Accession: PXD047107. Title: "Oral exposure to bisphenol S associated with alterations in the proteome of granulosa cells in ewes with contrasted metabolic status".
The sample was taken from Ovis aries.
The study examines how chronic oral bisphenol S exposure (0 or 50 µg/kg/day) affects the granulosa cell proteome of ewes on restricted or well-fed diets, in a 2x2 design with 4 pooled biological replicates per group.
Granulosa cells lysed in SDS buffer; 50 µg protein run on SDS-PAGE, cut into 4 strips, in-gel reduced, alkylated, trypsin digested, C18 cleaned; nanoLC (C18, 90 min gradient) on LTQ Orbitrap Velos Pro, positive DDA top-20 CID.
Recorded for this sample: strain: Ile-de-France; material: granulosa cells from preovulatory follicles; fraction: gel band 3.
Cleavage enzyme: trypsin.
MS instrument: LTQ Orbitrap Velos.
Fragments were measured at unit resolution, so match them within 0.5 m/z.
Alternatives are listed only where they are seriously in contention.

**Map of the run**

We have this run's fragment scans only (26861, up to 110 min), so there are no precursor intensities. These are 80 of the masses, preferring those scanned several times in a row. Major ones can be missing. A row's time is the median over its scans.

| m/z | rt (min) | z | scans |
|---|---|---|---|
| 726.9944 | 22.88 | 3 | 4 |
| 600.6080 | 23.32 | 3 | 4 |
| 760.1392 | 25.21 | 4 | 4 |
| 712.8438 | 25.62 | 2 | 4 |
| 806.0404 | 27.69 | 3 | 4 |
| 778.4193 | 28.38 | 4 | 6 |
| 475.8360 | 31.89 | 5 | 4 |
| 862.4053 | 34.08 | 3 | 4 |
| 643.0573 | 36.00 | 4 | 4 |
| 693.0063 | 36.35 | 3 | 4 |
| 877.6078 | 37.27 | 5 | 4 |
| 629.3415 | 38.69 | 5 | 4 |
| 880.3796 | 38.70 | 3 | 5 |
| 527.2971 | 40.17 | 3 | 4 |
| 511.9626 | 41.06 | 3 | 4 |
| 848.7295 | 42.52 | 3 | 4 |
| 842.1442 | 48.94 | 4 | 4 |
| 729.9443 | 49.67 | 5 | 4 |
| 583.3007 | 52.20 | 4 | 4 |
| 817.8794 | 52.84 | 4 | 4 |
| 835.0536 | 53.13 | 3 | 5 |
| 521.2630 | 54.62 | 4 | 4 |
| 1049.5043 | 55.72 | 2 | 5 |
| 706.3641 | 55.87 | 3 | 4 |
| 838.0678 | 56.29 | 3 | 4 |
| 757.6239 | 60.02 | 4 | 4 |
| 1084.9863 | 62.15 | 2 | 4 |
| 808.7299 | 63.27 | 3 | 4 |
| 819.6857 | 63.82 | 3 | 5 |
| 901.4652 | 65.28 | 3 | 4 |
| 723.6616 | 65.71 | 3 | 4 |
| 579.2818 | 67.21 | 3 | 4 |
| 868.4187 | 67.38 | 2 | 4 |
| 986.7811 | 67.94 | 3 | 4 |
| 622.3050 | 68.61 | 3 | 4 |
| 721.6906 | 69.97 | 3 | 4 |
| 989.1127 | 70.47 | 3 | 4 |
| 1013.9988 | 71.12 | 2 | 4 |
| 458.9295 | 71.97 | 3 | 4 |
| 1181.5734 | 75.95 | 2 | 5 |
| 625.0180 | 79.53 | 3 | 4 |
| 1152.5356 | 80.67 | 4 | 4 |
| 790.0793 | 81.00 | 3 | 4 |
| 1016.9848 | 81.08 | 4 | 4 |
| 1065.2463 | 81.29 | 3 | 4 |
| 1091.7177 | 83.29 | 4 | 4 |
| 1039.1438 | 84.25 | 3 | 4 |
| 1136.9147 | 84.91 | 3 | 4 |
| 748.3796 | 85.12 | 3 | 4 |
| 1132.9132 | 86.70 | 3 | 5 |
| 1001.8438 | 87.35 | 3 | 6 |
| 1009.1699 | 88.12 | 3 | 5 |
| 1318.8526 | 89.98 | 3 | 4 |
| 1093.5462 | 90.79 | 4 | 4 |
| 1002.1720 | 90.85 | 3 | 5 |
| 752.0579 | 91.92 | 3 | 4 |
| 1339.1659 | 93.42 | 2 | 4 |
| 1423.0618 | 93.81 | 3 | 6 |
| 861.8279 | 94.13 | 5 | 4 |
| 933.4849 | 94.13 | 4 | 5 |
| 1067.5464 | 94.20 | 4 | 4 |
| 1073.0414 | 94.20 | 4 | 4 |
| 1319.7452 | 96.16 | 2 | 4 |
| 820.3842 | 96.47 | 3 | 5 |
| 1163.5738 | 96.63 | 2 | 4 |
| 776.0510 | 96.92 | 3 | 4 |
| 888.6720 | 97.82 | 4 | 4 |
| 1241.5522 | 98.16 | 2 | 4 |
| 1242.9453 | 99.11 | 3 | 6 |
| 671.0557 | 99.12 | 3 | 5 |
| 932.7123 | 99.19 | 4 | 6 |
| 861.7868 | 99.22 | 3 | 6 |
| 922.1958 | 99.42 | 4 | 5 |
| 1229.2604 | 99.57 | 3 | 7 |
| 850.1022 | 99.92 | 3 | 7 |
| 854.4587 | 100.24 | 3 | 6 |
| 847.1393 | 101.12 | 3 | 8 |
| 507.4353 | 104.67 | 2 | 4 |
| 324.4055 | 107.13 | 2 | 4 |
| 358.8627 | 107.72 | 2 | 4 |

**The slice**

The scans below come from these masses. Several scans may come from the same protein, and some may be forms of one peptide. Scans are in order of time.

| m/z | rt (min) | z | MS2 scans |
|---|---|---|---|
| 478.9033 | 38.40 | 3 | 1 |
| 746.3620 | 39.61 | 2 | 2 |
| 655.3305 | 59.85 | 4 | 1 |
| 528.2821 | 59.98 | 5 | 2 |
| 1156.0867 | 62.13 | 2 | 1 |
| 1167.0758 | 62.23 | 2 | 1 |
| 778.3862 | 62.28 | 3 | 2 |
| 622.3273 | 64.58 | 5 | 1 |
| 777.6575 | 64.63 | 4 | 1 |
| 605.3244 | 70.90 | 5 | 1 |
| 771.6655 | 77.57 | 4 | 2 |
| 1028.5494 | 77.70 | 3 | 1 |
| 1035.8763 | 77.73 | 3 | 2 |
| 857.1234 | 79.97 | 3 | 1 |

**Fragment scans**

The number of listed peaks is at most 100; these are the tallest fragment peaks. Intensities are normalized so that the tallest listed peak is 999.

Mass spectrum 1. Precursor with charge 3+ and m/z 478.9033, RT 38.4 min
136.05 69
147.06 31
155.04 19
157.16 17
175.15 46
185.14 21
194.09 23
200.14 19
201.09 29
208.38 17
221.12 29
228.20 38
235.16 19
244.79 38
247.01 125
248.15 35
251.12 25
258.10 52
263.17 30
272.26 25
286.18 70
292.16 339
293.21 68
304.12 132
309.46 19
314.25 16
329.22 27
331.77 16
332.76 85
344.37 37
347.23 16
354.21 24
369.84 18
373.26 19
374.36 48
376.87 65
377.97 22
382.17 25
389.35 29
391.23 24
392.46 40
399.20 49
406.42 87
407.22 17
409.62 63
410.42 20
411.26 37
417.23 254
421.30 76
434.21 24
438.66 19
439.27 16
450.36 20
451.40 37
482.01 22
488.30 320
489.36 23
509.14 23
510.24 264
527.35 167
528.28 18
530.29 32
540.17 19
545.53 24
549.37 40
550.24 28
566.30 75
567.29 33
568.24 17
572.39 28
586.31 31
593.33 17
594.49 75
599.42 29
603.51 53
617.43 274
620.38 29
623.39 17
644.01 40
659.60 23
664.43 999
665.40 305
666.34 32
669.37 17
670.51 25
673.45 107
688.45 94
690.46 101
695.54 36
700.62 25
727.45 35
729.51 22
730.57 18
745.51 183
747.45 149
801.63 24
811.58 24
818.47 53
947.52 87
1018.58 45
Assignment: VGGNAGAYGAEALER
Estimated probability: 99%
Fragment ions:
  175.15 y1
  304.12 y2
  417.23 y3
  488.30 y4
  617.43 y5
  688.45 y6
  745.51 y7
  399.20 b5
  527.35 b7
  690.46 b8
  747.45 b9
  818.47 b10
  947.52 b11
  1018.58 b12
  599.42 y5-18
  489.36 y4 isotope
  528.28 b7 isotope

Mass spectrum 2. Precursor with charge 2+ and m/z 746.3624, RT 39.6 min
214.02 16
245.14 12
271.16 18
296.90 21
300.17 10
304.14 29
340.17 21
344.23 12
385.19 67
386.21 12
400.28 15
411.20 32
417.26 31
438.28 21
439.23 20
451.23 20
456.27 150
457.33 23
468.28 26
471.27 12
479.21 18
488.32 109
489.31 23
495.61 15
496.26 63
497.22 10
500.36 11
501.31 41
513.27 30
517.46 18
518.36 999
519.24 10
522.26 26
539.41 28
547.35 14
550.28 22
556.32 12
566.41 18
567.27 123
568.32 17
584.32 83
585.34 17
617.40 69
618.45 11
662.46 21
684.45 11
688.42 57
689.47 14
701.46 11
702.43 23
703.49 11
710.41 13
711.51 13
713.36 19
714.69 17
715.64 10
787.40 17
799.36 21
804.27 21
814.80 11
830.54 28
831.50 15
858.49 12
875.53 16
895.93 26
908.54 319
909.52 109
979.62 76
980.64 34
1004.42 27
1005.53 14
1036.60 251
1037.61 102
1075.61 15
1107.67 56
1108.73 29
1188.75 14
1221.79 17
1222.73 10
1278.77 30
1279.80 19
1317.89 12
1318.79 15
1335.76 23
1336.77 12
Relative to scan 1, this peptide measures about 57.02 Da heavier. Shared peaks include scan 1's y2, y3, y4, y5 and y6. Shifted by that mass: that scan's b5 to 456.27, b7 to 584.32, b9 to 804.27, b11 to 1004.42.
Assignment: (cam)-VGGNAGAYGAEALER
Estimated probability: 80%
Fragment ions:
  304.14 y2
  417.26 y3
  488.32 y4
  617.40 y5
  688.42 y6
  908.54 y8
  979.62 y9
  1036.60 y10
  518.36 y10(2+)
  1107.67 y11
  1278.77 y13
  1335.76 y14
  385.19 b4
  456.27 b5
  513.27 b6
  584.32 b7
  804.27 b9
  1004.42 b11
  438.28 b5-18
  496.26 b6-17
  567.27 b7-17
  386.21 b4 isotope
  457.33 b5 isotope
  489.31 y4 isotope
  497.22 b6-17 isotope
  568.32 b7-17 isotope
  585.34 b7 isotope
  618.45 y5 isotope
  689.47 y6 isotope
  909.52 y8 isotope
  980.64 y9 isotope
  1005.53 b11 isotope
  1037.61 y10 isotope
  1108.73 y11 isotope
  1279.80 y13 isotope
  1336.77 y14 isotope

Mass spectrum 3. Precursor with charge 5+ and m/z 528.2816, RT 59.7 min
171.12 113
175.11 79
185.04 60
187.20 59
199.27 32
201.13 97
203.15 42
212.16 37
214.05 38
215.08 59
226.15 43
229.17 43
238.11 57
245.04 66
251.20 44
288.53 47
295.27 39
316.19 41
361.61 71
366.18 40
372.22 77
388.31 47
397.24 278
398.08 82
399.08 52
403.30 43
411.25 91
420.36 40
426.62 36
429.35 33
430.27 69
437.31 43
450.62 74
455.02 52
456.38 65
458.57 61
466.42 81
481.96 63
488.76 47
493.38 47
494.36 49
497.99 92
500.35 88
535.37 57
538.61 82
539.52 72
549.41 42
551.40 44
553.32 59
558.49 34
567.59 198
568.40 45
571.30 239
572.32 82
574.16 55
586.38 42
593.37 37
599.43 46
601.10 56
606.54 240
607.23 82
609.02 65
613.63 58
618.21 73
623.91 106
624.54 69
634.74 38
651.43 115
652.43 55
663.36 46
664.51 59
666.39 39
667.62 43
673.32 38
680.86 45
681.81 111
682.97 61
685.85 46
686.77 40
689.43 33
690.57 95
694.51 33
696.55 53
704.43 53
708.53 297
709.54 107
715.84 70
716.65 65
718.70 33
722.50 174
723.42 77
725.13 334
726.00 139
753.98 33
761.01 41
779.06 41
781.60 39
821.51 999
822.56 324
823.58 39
Assignment: not identified

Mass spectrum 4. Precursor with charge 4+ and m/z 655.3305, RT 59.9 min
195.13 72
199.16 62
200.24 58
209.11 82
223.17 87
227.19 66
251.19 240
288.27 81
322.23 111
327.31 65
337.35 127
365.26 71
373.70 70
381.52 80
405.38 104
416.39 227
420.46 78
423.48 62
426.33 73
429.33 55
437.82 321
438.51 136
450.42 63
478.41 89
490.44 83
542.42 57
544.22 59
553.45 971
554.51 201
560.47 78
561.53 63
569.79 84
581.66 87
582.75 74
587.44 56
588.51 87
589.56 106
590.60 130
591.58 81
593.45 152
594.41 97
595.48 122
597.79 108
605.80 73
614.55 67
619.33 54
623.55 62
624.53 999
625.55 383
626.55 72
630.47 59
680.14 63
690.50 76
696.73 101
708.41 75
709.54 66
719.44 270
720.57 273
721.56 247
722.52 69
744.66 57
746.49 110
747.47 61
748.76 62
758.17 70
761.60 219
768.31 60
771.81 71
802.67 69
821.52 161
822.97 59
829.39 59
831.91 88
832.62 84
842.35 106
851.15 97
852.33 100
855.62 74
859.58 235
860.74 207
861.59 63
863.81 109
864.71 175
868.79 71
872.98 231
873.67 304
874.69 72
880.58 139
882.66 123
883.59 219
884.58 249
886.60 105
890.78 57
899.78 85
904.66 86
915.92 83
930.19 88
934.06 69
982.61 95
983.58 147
Assignment: AVGHLDDLPGTLSDLSDLHAHKLR, carrying a calcium ion in place of two protons (+37.947 Da) at an undetermined site
Estimated probability: 90%
Fragment ions:
  288.27 y2
  416.39 y3
  553.45 y4
  624.53 y5
  761.60 y6
  381.52 y6(2+)
  437.82 y7(2+)
  595.48 y10(2+)
  696.73 y12(2+)
  880.58 y16(2+)
  365.26 b4
  478.41 b5
  593.45 b6
  746.49 b7
  859.58 b8
  614.55 b12(2+)
  872.98 b17(2+)
  337.35 a4
  554.51 y4 isotope
  625.55 y5 isotope
  747.47 b7 isotope

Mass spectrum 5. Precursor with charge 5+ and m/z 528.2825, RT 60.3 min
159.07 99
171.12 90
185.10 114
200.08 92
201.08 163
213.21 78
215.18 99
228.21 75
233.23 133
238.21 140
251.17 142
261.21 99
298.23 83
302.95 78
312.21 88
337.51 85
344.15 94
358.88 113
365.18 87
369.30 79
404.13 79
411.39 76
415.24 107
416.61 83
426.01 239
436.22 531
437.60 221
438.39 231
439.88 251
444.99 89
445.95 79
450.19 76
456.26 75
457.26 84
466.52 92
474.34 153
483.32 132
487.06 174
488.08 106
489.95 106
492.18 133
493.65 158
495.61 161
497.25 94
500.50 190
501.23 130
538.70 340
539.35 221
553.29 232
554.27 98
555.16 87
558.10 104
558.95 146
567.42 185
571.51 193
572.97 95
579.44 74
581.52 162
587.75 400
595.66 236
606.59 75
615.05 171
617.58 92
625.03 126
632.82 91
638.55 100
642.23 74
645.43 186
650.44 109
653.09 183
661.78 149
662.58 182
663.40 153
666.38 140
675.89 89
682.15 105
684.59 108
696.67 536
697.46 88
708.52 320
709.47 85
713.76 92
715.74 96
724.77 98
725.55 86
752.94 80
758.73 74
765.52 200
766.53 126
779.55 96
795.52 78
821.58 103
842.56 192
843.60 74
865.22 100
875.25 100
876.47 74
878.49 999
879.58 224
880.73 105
Assignment: AVGHLD(cam)DLPGTLSDLSDLHAHKLR
Estimated probability: 25%
Alternatives: AVGH(cam)LDDLPGTLSDLSDLHAHKLR - 20%; (cam)-AVGHLDDLPGTLSDLSDLHAHKLR - 20%; AVGHLDD(cam)LPGTLSDLSDLHAHKLR - 10%
Localization is not certain.
Fragment ions for the first candidate:
  553.29 y4
  538.70 y9(2+)
  696.67 y12(2+)
  587.75 y16(3+)
  758.73 y20(3+)
  171.12 b2
  228.21 b3
  365.18 b4
  650.44 b6
  765.52 b7
  878.49 b8
  554.27 y4 isotope
  766.53 b7 isotope
  879.58 b8 isotope

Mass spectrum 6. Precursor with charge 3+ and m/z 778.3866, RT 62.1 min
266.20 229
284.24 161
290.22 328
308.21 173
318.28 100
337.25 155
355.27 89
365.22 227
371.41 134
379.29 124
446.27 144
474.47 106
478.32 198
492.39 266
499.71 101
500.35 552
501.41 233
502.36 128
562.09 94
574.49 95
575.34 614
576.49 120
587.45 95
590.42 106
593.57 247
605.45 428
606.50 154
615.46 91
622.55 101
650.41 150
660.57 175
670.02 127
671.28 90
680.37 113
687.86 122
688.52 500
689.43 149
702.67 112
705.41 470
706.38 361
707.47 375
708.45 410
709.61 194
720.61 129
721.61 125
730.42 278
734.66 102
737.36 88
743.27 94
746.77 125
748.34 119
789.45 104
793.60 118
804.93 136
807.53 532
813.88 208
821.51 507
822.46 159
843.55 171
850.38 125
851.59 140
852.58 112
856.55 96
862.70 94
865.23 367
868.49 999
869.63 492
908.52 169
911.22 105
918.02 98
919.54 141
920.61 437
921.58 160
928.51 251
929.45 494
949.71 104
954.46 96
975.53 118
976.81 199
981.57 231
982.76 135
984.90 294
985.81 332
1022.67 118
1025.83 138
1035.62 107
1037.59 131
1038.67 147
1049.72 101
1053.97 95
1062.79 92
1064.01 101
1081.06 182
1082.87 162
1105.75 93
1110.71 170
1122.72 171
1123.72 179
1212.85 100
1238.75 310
Assignment: no peptide assigned

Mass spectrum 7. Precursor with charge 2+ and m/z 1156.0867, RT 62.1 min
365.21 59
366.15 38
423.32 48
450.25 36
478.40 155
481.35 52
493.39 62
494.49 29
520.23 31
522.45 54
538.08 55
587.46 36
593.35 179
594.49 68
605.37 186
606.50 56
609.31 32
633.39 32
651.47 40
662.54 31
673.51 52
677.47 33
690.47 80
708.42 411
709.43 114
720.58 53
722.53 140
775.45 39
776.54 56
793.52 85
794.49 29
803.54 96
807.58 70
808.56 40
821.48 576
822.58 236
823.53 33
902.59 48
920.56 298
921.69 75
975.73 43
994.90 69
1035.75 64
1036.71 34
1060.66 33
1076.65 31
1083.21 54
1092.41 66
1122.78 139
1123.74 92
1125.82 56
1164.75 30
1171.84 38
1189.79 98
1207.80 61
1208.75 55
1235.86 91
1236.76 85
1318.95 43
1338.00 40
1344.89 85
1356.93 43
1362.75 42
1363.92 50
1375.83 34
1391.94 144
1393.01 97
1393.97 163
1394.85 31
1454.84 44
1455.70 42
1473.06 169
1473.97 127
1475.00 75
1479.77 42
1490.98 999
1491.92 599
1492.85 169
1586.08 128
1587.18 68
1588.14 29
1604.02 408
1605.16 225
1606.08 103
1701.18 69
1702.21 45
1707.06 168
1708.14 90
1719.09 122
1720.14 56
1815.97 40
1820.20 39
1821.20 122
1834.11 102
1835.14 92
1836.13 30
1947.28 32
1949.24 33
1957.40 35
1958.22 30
Compared with scan 4, this peptide measures about 307.13 Da lighter. Recurring here: that scan's b4, b5 and b6.
Assignment: AVGHLDDLPGTLSDLSDLHAHK
Estimated probability: 99%
Fragment ions:
  605.37 y5
  720.58 y6
  807.58 y7
  920.56 y8
  1035.75 y9
  1122.78 y10
  1235.86 y11
  1393.97 y13
  1490.98 y14
  1604.02 y15
  1719.09 y16
  1834.11 y17
  1947.28 y18
  365.21 b4
  478.40 b5
  593.35 b6
  708.42 b7
  821.48 b8
  975.73 b10
  1076.65 b11
  1189.79 b12
  1391.94 b14
  1707.06 b17
  1820.20 b18
  587.46 y5-18
  902.59 y8-18
  1318.95 y12-18
  1375.83 y13-18
  1473.06 y14-18
  1586.08 y15-18
  1701.18 y16-18
  1815.97 y17-18
  690.47 b7-18
  803.54 b8-18
  1171.84 b12-18
  793.52 a8
  1363.92 a14
  594.49 b6 isotope
  606.50 y5 isotope
  709.43 b7 isotope
  808.56 y7 isotope
  822.58 b8 isotope
  921.69 y8 isotope
  1036.71 y9 isotope
  1123.74 y10 isotope
  1236.76 y11 isotope
  1393.01 b14 isotope
  1394.85 y13 isotope
  1473.97 y14-18 isotope
  1491.92 y14 isotope
  1587.18 y15-18 isotope
  1605.16 y15 isotope
  1702.21 y16-18 isotope
  1708.14 b17 isotope
  1720.14 y16 isotope
  1835.14 y17 isotope

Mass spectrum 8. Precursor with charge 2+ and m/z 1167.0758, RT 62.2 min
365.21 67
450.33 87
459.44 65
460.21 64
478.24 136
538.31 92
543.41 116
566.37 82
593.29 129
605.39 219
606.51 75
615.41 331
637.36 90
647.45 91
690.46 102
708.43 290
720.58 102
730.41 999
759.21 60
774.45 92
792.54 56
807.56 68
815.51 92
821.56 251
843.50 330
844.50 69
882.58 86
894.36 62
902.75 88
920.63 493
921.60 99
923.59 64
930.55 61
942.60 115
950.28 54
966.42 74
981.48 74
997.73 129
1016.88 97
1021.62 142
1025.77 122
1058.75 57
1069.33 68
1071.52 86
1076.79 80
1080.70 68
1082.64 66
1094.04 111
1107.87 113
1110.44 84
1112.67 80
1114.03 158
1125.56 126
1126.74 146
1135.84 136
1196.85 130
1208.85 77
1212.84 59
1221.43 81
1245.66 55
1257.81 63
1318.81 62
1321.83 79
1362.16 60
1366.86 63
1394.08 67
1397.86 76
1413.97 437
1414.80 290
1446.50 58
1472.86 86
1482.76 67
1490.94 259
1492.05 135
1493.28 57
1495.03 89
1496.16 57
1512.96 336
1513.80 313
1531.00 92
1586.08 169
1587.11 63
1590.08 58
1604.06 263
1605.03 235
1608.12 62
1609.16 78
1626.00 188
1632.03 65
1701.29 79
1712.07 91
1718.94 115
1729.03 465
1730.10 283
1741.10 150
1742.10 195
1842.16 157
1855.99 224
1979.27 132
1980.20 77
Relative to scan 7, this peptide measures about 21.98 Da heavier. The peaks in common include that scan's b5, y5, y6, y7, y8, y14, y15 and y16. Moved by the same mass: that scan's b6 to 615.41, b7 to 730.41, b8 to 843.50, b10 to 997.73, b14 to 1413.97.
Assignment: AVGHLDDLPGTLSDLSDLHAHK plus a sodium ion in place of a proton (+21.982 Da), site not determined
Estimated probability: 90%
Fragment ions:
  605.39 y5
  720.58 y6
  807.56 y7
  920.63 y8
  1490.94 y14
  1604.06 y15
  1718.94 y16
  1855.99 y17
  365.21 b4
  478.24 b5
  615.41 b6
  730.41 b7
  843.50 b8
  997.73 b10
  1413.97 b14
  1729.03 b17
  1842.16 b18
  1979.27 b19
  1025.77 b20(2+)
  1318.81 y12-18
  1472.86 y14-18
  923.59 b9-17
  1080.70 b11-18
  450.33 a5
  815.51 a8
  606.51 y5 isotope
  844.50 b8 isotope
  921.60 y8 isotope
  1414.80 b14 isotope
  1492.05 y14 isotope
  1605.03 y15 isotope
  1730.10 b17 isotope
  1980.20 b19 isotope

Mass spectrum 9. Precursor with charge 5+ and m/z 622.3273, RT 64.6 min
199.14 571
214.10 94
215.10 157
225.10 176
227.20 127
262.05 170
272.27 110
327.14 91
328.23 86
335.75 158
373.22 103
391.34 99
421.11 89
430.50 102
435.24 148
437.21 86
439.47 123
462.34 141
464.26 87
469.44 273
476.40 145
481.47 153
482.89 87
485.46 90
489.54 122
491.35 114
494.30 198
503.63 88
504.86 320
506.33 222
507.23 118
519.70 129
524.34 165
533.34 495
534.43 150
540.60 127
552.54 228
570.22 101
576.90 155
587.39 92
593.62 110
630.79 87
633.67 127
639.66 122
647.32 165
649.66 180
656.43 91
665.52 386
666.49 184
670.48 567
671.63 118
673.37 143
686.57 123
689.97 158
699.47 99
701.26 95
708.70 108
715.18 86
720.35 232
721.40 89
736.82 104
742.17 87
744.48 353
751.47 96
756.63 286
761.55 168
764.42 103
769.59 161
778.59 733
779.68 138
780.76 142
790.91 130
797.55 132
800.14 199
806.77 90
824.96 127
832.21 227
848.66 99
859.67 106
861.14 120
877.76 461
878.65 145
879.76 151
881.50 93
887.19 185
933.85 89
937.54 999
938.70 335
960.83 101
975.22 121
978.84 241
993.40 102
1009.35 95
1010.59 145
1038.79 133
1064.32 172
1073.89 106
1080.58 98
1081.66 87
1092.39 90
Assignment: LLSHTLLVTLAC(cam)HHPNDFTPAVHASLDK
Estimated probability: 99%
Fragment ions:
  262.05 y2
  462.34 y4
  533.34 y5
  670.48 y6
  769.59 y7
  937.54 y9
  1038.79 y10
  756.63 y14(2+)
  504.86 y14(3+)
  824.96 y15(2+)
  1009.35 y18(2+)
  744.48 y20(3+)
  227.20 b2
  552.54 b5
  665.52 b6
  778.59 b7
  877.76 b8
  978.84 b9
  199.14 a2
  666.49 b6 isotope
  671.63 y6 isotope
  779.68 b7 isotope
  878.65 b8 isotope
  938.70 y9 isotope

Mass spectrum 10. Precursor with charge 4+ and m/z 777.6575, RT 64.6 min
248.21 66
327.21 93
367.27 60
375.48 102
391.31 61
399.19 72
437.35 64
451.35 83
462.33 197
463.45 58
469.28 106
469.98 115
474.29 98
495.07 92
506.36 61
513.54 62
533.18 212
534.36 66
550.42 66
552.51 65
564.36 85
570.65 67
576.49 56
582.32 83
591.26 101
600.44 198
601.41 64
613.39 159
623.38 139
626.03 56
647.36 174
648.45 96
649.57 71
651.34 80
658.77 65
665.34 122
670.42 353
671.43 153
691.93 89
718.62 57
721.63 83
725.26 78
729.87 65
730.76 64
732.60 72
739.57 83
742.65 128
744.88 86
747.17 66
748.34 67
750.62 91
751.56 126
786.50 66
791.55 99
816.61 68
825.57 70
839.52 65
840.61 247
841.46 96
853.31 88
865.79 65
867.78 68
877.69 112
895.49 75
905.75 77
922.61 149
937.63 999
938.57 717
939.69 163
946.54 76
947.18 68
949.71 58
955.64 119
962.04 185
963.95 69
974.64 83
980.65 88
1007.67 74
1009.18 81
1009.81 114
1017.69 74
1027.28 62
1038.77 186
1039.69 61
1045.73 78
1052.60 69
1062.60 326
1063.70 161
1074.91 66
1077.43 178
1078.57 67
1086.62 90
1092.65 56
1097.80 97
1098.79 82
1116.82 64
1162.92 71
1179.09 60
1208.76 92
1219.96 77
Same neutral mass as scan 9, in a different charge state and at about the same time. Shared peaks include scan 9's b5, b6, b8, y4, y6, y9, y10 and y18(2+).
Assignment: LLSHTLLVTLAC(cam)HHPNDFTPAVHASLDK
Estimated probability: 99%
Fragment ions:
  375.48 y3
  462.33 y4
  670.42 y6
  840.61 y8
  937.63 y9
  1038.77 y10
  1009.18 y18(2+)
  451.35 b4
  552.51 b5
  665.34 b6
  877.69 b8
  1162.92 b11
  962.04 b17(2+)
  1219.96 b22(2+)
  533.18 y5 or b14(3+)
  463.45 y4 isotope
  671.43 y6 isotope
  841.46 y8 isotope
  938.57 y9 isotope
  1039.69 y10 isotope

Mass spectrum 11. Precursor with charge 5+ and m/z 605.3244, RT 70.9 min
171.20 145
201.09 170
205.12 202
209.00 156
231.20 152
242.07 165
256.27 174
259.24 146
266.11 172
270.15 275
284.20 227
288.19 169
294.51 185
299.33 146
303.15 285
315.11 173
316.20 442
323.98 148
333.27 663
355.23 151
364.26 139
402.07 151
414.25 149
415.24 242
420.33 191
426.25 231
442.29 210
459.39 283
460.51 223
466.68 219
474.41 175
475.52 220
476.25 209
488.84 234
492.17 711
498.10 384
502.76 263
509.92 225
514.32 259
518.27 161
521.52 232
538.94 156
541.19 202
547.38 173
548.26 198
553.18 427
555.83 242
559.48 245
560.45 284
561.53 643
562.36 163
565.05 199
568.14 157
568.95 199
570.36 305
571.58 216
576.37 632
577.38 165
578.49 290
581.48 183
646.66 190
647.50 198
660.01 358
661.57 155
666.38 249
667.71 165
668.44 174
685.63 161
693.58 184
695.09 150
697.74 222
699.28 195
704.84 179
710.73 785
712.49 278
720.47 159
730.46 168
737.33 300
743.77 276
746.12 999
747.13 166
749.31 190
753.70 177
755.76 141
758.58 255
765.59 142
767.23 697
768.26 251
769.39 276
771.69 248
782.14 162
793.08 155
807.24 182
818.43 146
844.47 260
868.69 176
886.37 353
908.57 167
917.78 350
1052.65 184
Assignment: VAAALTK(cam)AVGHLDDLPGTLSDLSDLHAHK
Estimated probability: 55%
Alternatives: VAAALTKAVGH(cam)LDDLPGTLSDLSDLHAHK - 10%; (cam)-VAAALTKAVGHLDDLPGTLSDLSDLHAHK - 5%
Localization is not certain.
Fragment ions for the first candidate:
  284.20 y2
  355.23 y3
  492.17 y4
  720.47 y6
  746.12 y14(2+)
  917.78 y17(2+)
  171.20 b2
  242.07 b3
  426.25 b5
  712.49 b7
  538.94 b11(2+)
  710.73 b14(2+)
  767.23 b15(2+)

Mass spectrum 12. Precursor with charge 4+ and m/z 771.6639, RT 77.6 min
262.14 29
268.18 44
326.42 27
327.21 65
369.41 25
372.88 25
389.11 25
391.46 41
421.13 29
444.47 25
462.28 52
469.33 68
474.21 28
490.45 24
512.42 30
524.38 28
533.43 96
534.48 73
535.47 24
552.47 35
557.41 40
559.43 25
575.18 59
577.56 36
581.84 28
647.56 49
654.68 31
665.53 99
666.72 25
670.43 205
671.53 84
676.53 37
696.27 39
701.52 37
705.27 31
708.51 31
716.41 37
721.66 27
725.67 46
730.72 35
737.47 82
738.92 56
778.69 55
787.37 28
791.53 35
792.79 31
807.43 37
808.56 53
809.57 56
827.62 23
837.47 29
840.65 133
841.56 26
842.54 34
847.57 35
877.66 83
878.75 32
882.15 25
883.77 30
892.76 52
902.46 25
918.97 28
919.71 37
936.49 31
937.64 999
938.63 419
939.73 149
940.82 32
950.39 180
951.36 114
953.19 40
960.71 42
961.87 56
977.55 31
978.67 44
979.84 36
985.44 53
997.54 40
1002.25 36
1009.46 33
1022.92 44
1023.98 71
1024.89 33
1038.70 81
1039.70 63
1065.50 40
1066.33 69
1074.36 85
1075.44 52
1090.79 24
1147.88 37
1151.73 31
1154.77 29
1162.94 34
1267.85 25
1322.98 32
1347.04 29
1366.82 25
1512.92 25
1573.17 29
Assignment: LLSHTLLVTLAC(cam)HLPNDFTPAVHASLDK
Estimated probability: 99%
Fragment ions:
  462.28 y4
  533.43 y5
  670.43 y6
  840.65 y8
  937.64 y9
  1038.70 y10
  552.47 b5
  665.53 b6
  778.69 b7
  877.66 b8
  978.67 b9
  1162.94 b11
  1322.98 b12
  892.76 b16(2+)
  950.39 b17(2+)
  1074.36 b19(2+)
  647.56 b6-18
  960.71 b9-18
  666.72 b6 isotope
  671.53 y6 isotope
  841.56 y8 isotope
  878.75 b8 isotope
  938.63 y9 isotope
  1039.70 y10 isotope

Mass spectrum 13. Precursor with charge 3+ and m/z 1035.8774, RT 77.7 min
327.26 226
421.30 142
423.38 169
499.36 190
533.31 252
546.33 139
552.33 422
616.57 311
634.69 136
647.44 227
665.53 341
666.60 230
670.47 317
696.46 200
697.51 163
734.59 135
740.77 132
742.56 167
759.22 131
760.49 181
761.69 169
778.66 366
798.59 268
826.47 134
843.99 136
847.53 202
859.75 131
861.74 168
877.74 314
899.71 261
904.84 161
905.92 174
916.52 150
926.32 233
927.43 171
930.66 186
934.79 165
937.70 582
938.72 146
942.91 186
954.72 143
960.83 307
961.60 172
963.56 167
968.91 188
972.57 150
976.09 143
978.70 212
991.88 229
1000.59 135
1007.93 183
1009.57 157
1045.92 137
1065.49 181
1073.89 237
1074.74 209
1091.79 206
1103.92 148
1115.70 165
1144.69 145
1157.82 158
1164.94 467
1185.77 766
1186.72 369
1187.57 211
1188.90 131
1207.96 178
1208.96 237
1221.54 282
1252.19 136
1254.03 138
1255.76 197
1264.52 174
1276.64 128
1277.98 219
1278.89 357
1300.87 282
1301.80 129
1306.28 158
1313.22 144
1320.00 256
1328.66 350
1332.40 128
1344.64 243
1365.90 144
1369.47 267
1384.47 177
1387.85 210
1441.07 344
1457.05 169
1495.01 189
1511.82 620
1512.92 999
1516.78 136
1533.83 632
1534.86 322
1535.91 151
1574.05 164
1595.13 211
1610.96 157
Assignment: not identified

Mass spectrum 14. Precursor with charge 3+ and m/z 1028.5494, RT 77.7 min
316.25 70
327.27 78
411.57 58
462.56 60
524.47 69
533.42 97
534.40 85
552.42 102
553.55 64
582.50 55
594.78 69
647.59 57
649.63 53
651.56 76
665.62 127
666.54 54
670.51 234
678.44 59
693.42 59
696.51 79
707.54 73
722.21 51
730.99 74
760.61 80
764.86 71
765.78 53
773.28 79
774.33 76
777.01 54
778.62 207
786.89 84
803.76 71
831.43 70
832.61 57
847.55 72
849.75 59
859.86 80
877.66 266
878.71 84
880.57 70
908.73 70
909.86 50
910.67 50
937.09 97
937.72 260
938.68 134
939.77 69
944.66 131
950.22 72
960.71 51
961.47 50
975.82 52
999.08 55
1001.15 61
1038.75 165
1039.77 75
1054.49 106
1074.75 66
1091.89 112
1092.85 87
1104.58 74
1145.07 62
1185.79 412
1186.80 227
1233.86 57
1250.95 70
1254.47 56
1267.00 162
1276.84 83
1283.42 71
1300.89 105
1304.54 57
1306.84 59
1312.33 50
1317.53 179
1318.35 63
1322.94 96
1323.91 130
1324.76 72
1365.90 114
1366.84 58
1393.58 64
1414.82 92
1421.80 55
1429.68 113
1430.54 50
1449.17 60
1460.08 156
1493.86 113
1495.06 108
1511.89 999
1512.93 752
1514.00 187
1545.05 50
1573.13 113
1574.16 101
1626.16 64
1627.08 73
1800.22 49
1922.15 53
The same neutral mass as scan 12, in a different charge state and at about the same time. Shared peaks include that scan's b8, b12, b17(2+), y4, y5, y6, y9 and y10.
Assignment: LLSHTLLVTLAC(cam)HLPNDFTPAVHASLDK
Estimated probability: 99%
Fragment ions:
  462.56 y4
  533.42 y5
  670.51 y6
  937.72 y9
  1038.75 y10
  1185.79 y11
  1300.89 y12
  1414.82 y13
  1511.89 y14
  1922.15 y17
  1267.00 y23(2+)
  1317.53 y24(2+)
  1429.68 y26(2+)
  552.42 b5
  665.62 b6
  778.62 b7
  877.66 b8
  1091.89 b10
  1322.94 b12
  1460.08 b13
  1573.13 b14
  786.89 b14(2+)
  950.22 b17(2+)
  647.59 b6-18
  760.61 b7-18
  960.71 b9-18
  849.75 a8
  666.54 b6 isotope
  878.71 b8 isotope
  938.68 y9 isotope
  1039.77 y10 isotope
  1092.85 b10 isotope
  1186.80 y11 isotope
  1512.93 y14 isotope
  1574.16 b14 isotope

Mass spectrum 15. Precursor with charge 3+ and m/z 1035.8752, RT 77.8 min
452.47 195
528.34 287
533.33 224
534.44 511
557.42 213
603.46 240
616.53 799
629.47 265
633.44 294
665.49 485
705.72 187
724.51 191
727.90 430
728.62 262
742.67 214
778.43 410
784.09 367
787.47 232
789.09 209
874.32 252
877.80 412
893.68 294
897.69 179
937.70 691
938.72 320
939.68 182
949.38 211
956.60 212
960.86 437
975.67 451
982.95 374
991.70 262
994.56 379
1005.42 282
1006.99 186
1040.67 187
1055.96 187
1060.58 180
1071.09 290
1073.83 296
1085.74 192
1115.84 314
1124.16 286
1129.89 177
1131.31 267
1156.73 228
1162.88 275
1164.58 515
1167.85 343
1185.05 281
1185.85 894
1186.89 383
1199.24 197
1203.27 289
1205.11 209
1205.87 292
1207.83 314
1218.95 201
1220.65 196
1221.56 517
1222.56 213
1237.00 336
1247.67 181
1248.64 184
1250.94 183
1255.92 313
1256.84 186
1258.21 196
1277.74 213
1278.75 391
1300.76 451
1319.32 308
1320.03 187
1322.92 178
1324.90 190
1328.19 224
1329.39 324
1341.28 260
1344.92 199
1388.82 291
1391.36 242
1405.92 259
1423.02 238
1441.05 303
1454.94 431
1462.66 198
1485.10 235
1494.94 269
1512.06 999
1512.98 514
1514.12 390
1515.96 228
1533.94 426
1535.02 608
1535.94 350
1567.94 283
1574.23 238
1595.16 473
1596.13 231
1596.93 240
Assignment: unidentified

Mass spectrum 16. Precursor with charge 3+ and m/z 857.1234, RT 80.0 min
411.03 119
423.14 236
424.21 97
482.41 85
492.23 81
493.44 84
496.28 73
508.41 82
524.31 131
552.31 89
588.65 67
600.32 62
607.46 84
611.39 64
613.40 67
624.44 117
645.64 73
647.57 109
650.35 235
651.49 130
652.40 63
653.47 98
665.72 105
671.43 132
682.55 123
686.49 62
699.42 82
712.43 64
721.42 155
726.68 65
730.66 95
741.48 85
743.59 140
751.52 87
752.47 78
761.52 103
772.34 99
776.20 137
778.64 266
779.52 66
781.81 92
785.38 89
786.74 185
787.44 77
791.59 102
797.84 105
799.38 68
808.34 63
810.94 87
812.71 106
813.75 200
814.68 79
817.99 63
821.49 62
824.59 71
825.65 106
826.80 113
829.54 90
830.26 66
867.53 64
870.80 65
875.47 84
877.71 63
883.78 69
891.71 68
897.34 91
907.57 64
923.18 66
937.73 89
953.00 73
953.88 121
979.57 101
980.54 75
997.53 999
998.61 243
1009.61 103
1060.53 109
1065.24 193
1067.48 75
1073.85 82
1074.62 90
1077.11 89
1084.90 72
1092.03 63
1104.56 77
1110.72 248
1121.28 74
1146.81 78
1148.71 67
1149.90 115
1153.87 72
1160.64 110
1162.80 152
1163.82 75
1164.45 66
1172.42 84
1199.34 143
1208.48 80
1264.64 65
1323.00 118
Relative to scan 14, the neutral mass is about 514.28 Da lighter. The peaks in common include scan 14's b5, b7, b8 and b12. Shifted by that mass, divided by the ion's charge: that scan's y9 to 423.14 (y4 here), y10 to 524.31 (y5 here), y11 to 671.43 (y6 here), y14 to 997.53 (y9 here), y23(2+) to 1009.61 (y18(2+) here).
Assignment: LLSHTLLVTLAC(cam)HLPNDFTPAVH
Estimated probability: 99%
Fragment ions:
  423.14 y4
  524.31 y5
  671.43 y6
  997.53 y9
  1110.72 y10
  624.44 y11(2+)
  953.00 y17(2+)
  1009.61 y18(2+)
  1172.42 y21(2+)
  552.31 b5
  778.64 b7
  877.71 b8
  1162.80 b11
  1323.00 b12
  730.66 b13(2+)
  979.57 y9-18
  779.52 b7 isotope
  998.61 y9 isotope
  1163.82 b11 isotope

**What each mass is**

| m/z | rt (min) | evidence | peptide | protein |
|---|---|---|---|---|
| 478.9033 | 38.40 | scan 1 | VGGNAGAYGAEALER | Hemoglobin subunit alpha-1/2 (P68240) (or a close relative) |
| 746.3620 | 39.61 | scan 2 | (cam)-VGGNAGAYGAEALER (uncertain) | Hemoglobin subunit alpha-1/2 (P68240) (or a close relative), if the peptide is right |
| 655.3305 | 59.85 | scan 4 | AVGHLDDLPGTLSDLSDLHAHKLR + a calcium ion in place of two protons (+37.947 Da) (site open) | Hemoglobin subunit alpha-1/2 (P68240) (or a close relative) |
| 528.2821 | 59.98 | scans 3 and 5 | AVGHLD(cam)DLPGTLSDLSDLHAHKLR (only a guess) | Hemoglobin subunit alpha-1/2 (P68240) (or a close relative), if the peptide is right |
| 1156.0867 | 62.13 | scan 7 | AVGHLDDLPGTLSDLSDLHAHK | Hemoglobin subunit alpha-1/2 (P68240) (or a close relative) |
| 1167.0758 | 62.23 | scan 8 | AVGHLDDLPGTLSDLSDLHAHK with a sodium ion in place of a proton (+21.982 Da) (unlocalised) | Hemoglobin subunit alpha-1/2 (P68240) (or a close relative) |
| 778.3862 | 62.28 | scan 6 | unlabelled | - |
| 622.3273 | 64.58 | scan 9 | LLSHTLLVTLAC(cam)HHPNDFTPAVHASLDK | a variant or close relative of Hemoglobin subunit alpha-1/2 (P68240) |
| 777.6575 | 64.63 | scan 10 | LLSHTLLVTLAC(cam)HHPNDFTPAVHASLDK | a variant or close relative of Hemoglobin subunit alpha-1/2 (P68240) |
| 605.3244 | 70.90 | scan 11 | VAAALTK(cam)AVGHLDDLPGTLSDLSDLHAHK (uncertain) | Hemoglobin subunit alpha-1/2 (P68240) (or a close relative), if the peptide is right |
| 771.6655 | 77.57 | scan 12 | LLSHTLLVTLAC(cam)HLPNDFTPAVHASLDK | a variant or close relative of Hemoglobin subunit alpha-1/2 (P68240) |
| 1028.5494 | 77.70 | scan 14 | LLSHTLLVTLAC(cam)HLPNDFTPAVHASLDK | a variant or close relative of Hemoglobin subunit alpha-1/2 (P68240) |
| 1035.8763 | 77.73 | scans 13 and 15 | unlabelled | - |
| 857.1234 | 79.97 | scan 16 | LLSHTLLVTLAC(cam)HLPNDFTPAVH | a variant or close relative of Hemoglobin subunit alpha-1/2 (P68240) |

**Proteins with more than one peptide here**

- Scans 1, 4, 7, 8, 9, 10, 12, 14 and 16: 6 peptides of Hemoglobin subunit alpha-1/2 (P68240) or of its close relatives. Scans 2, 5 and 11 may belong here too.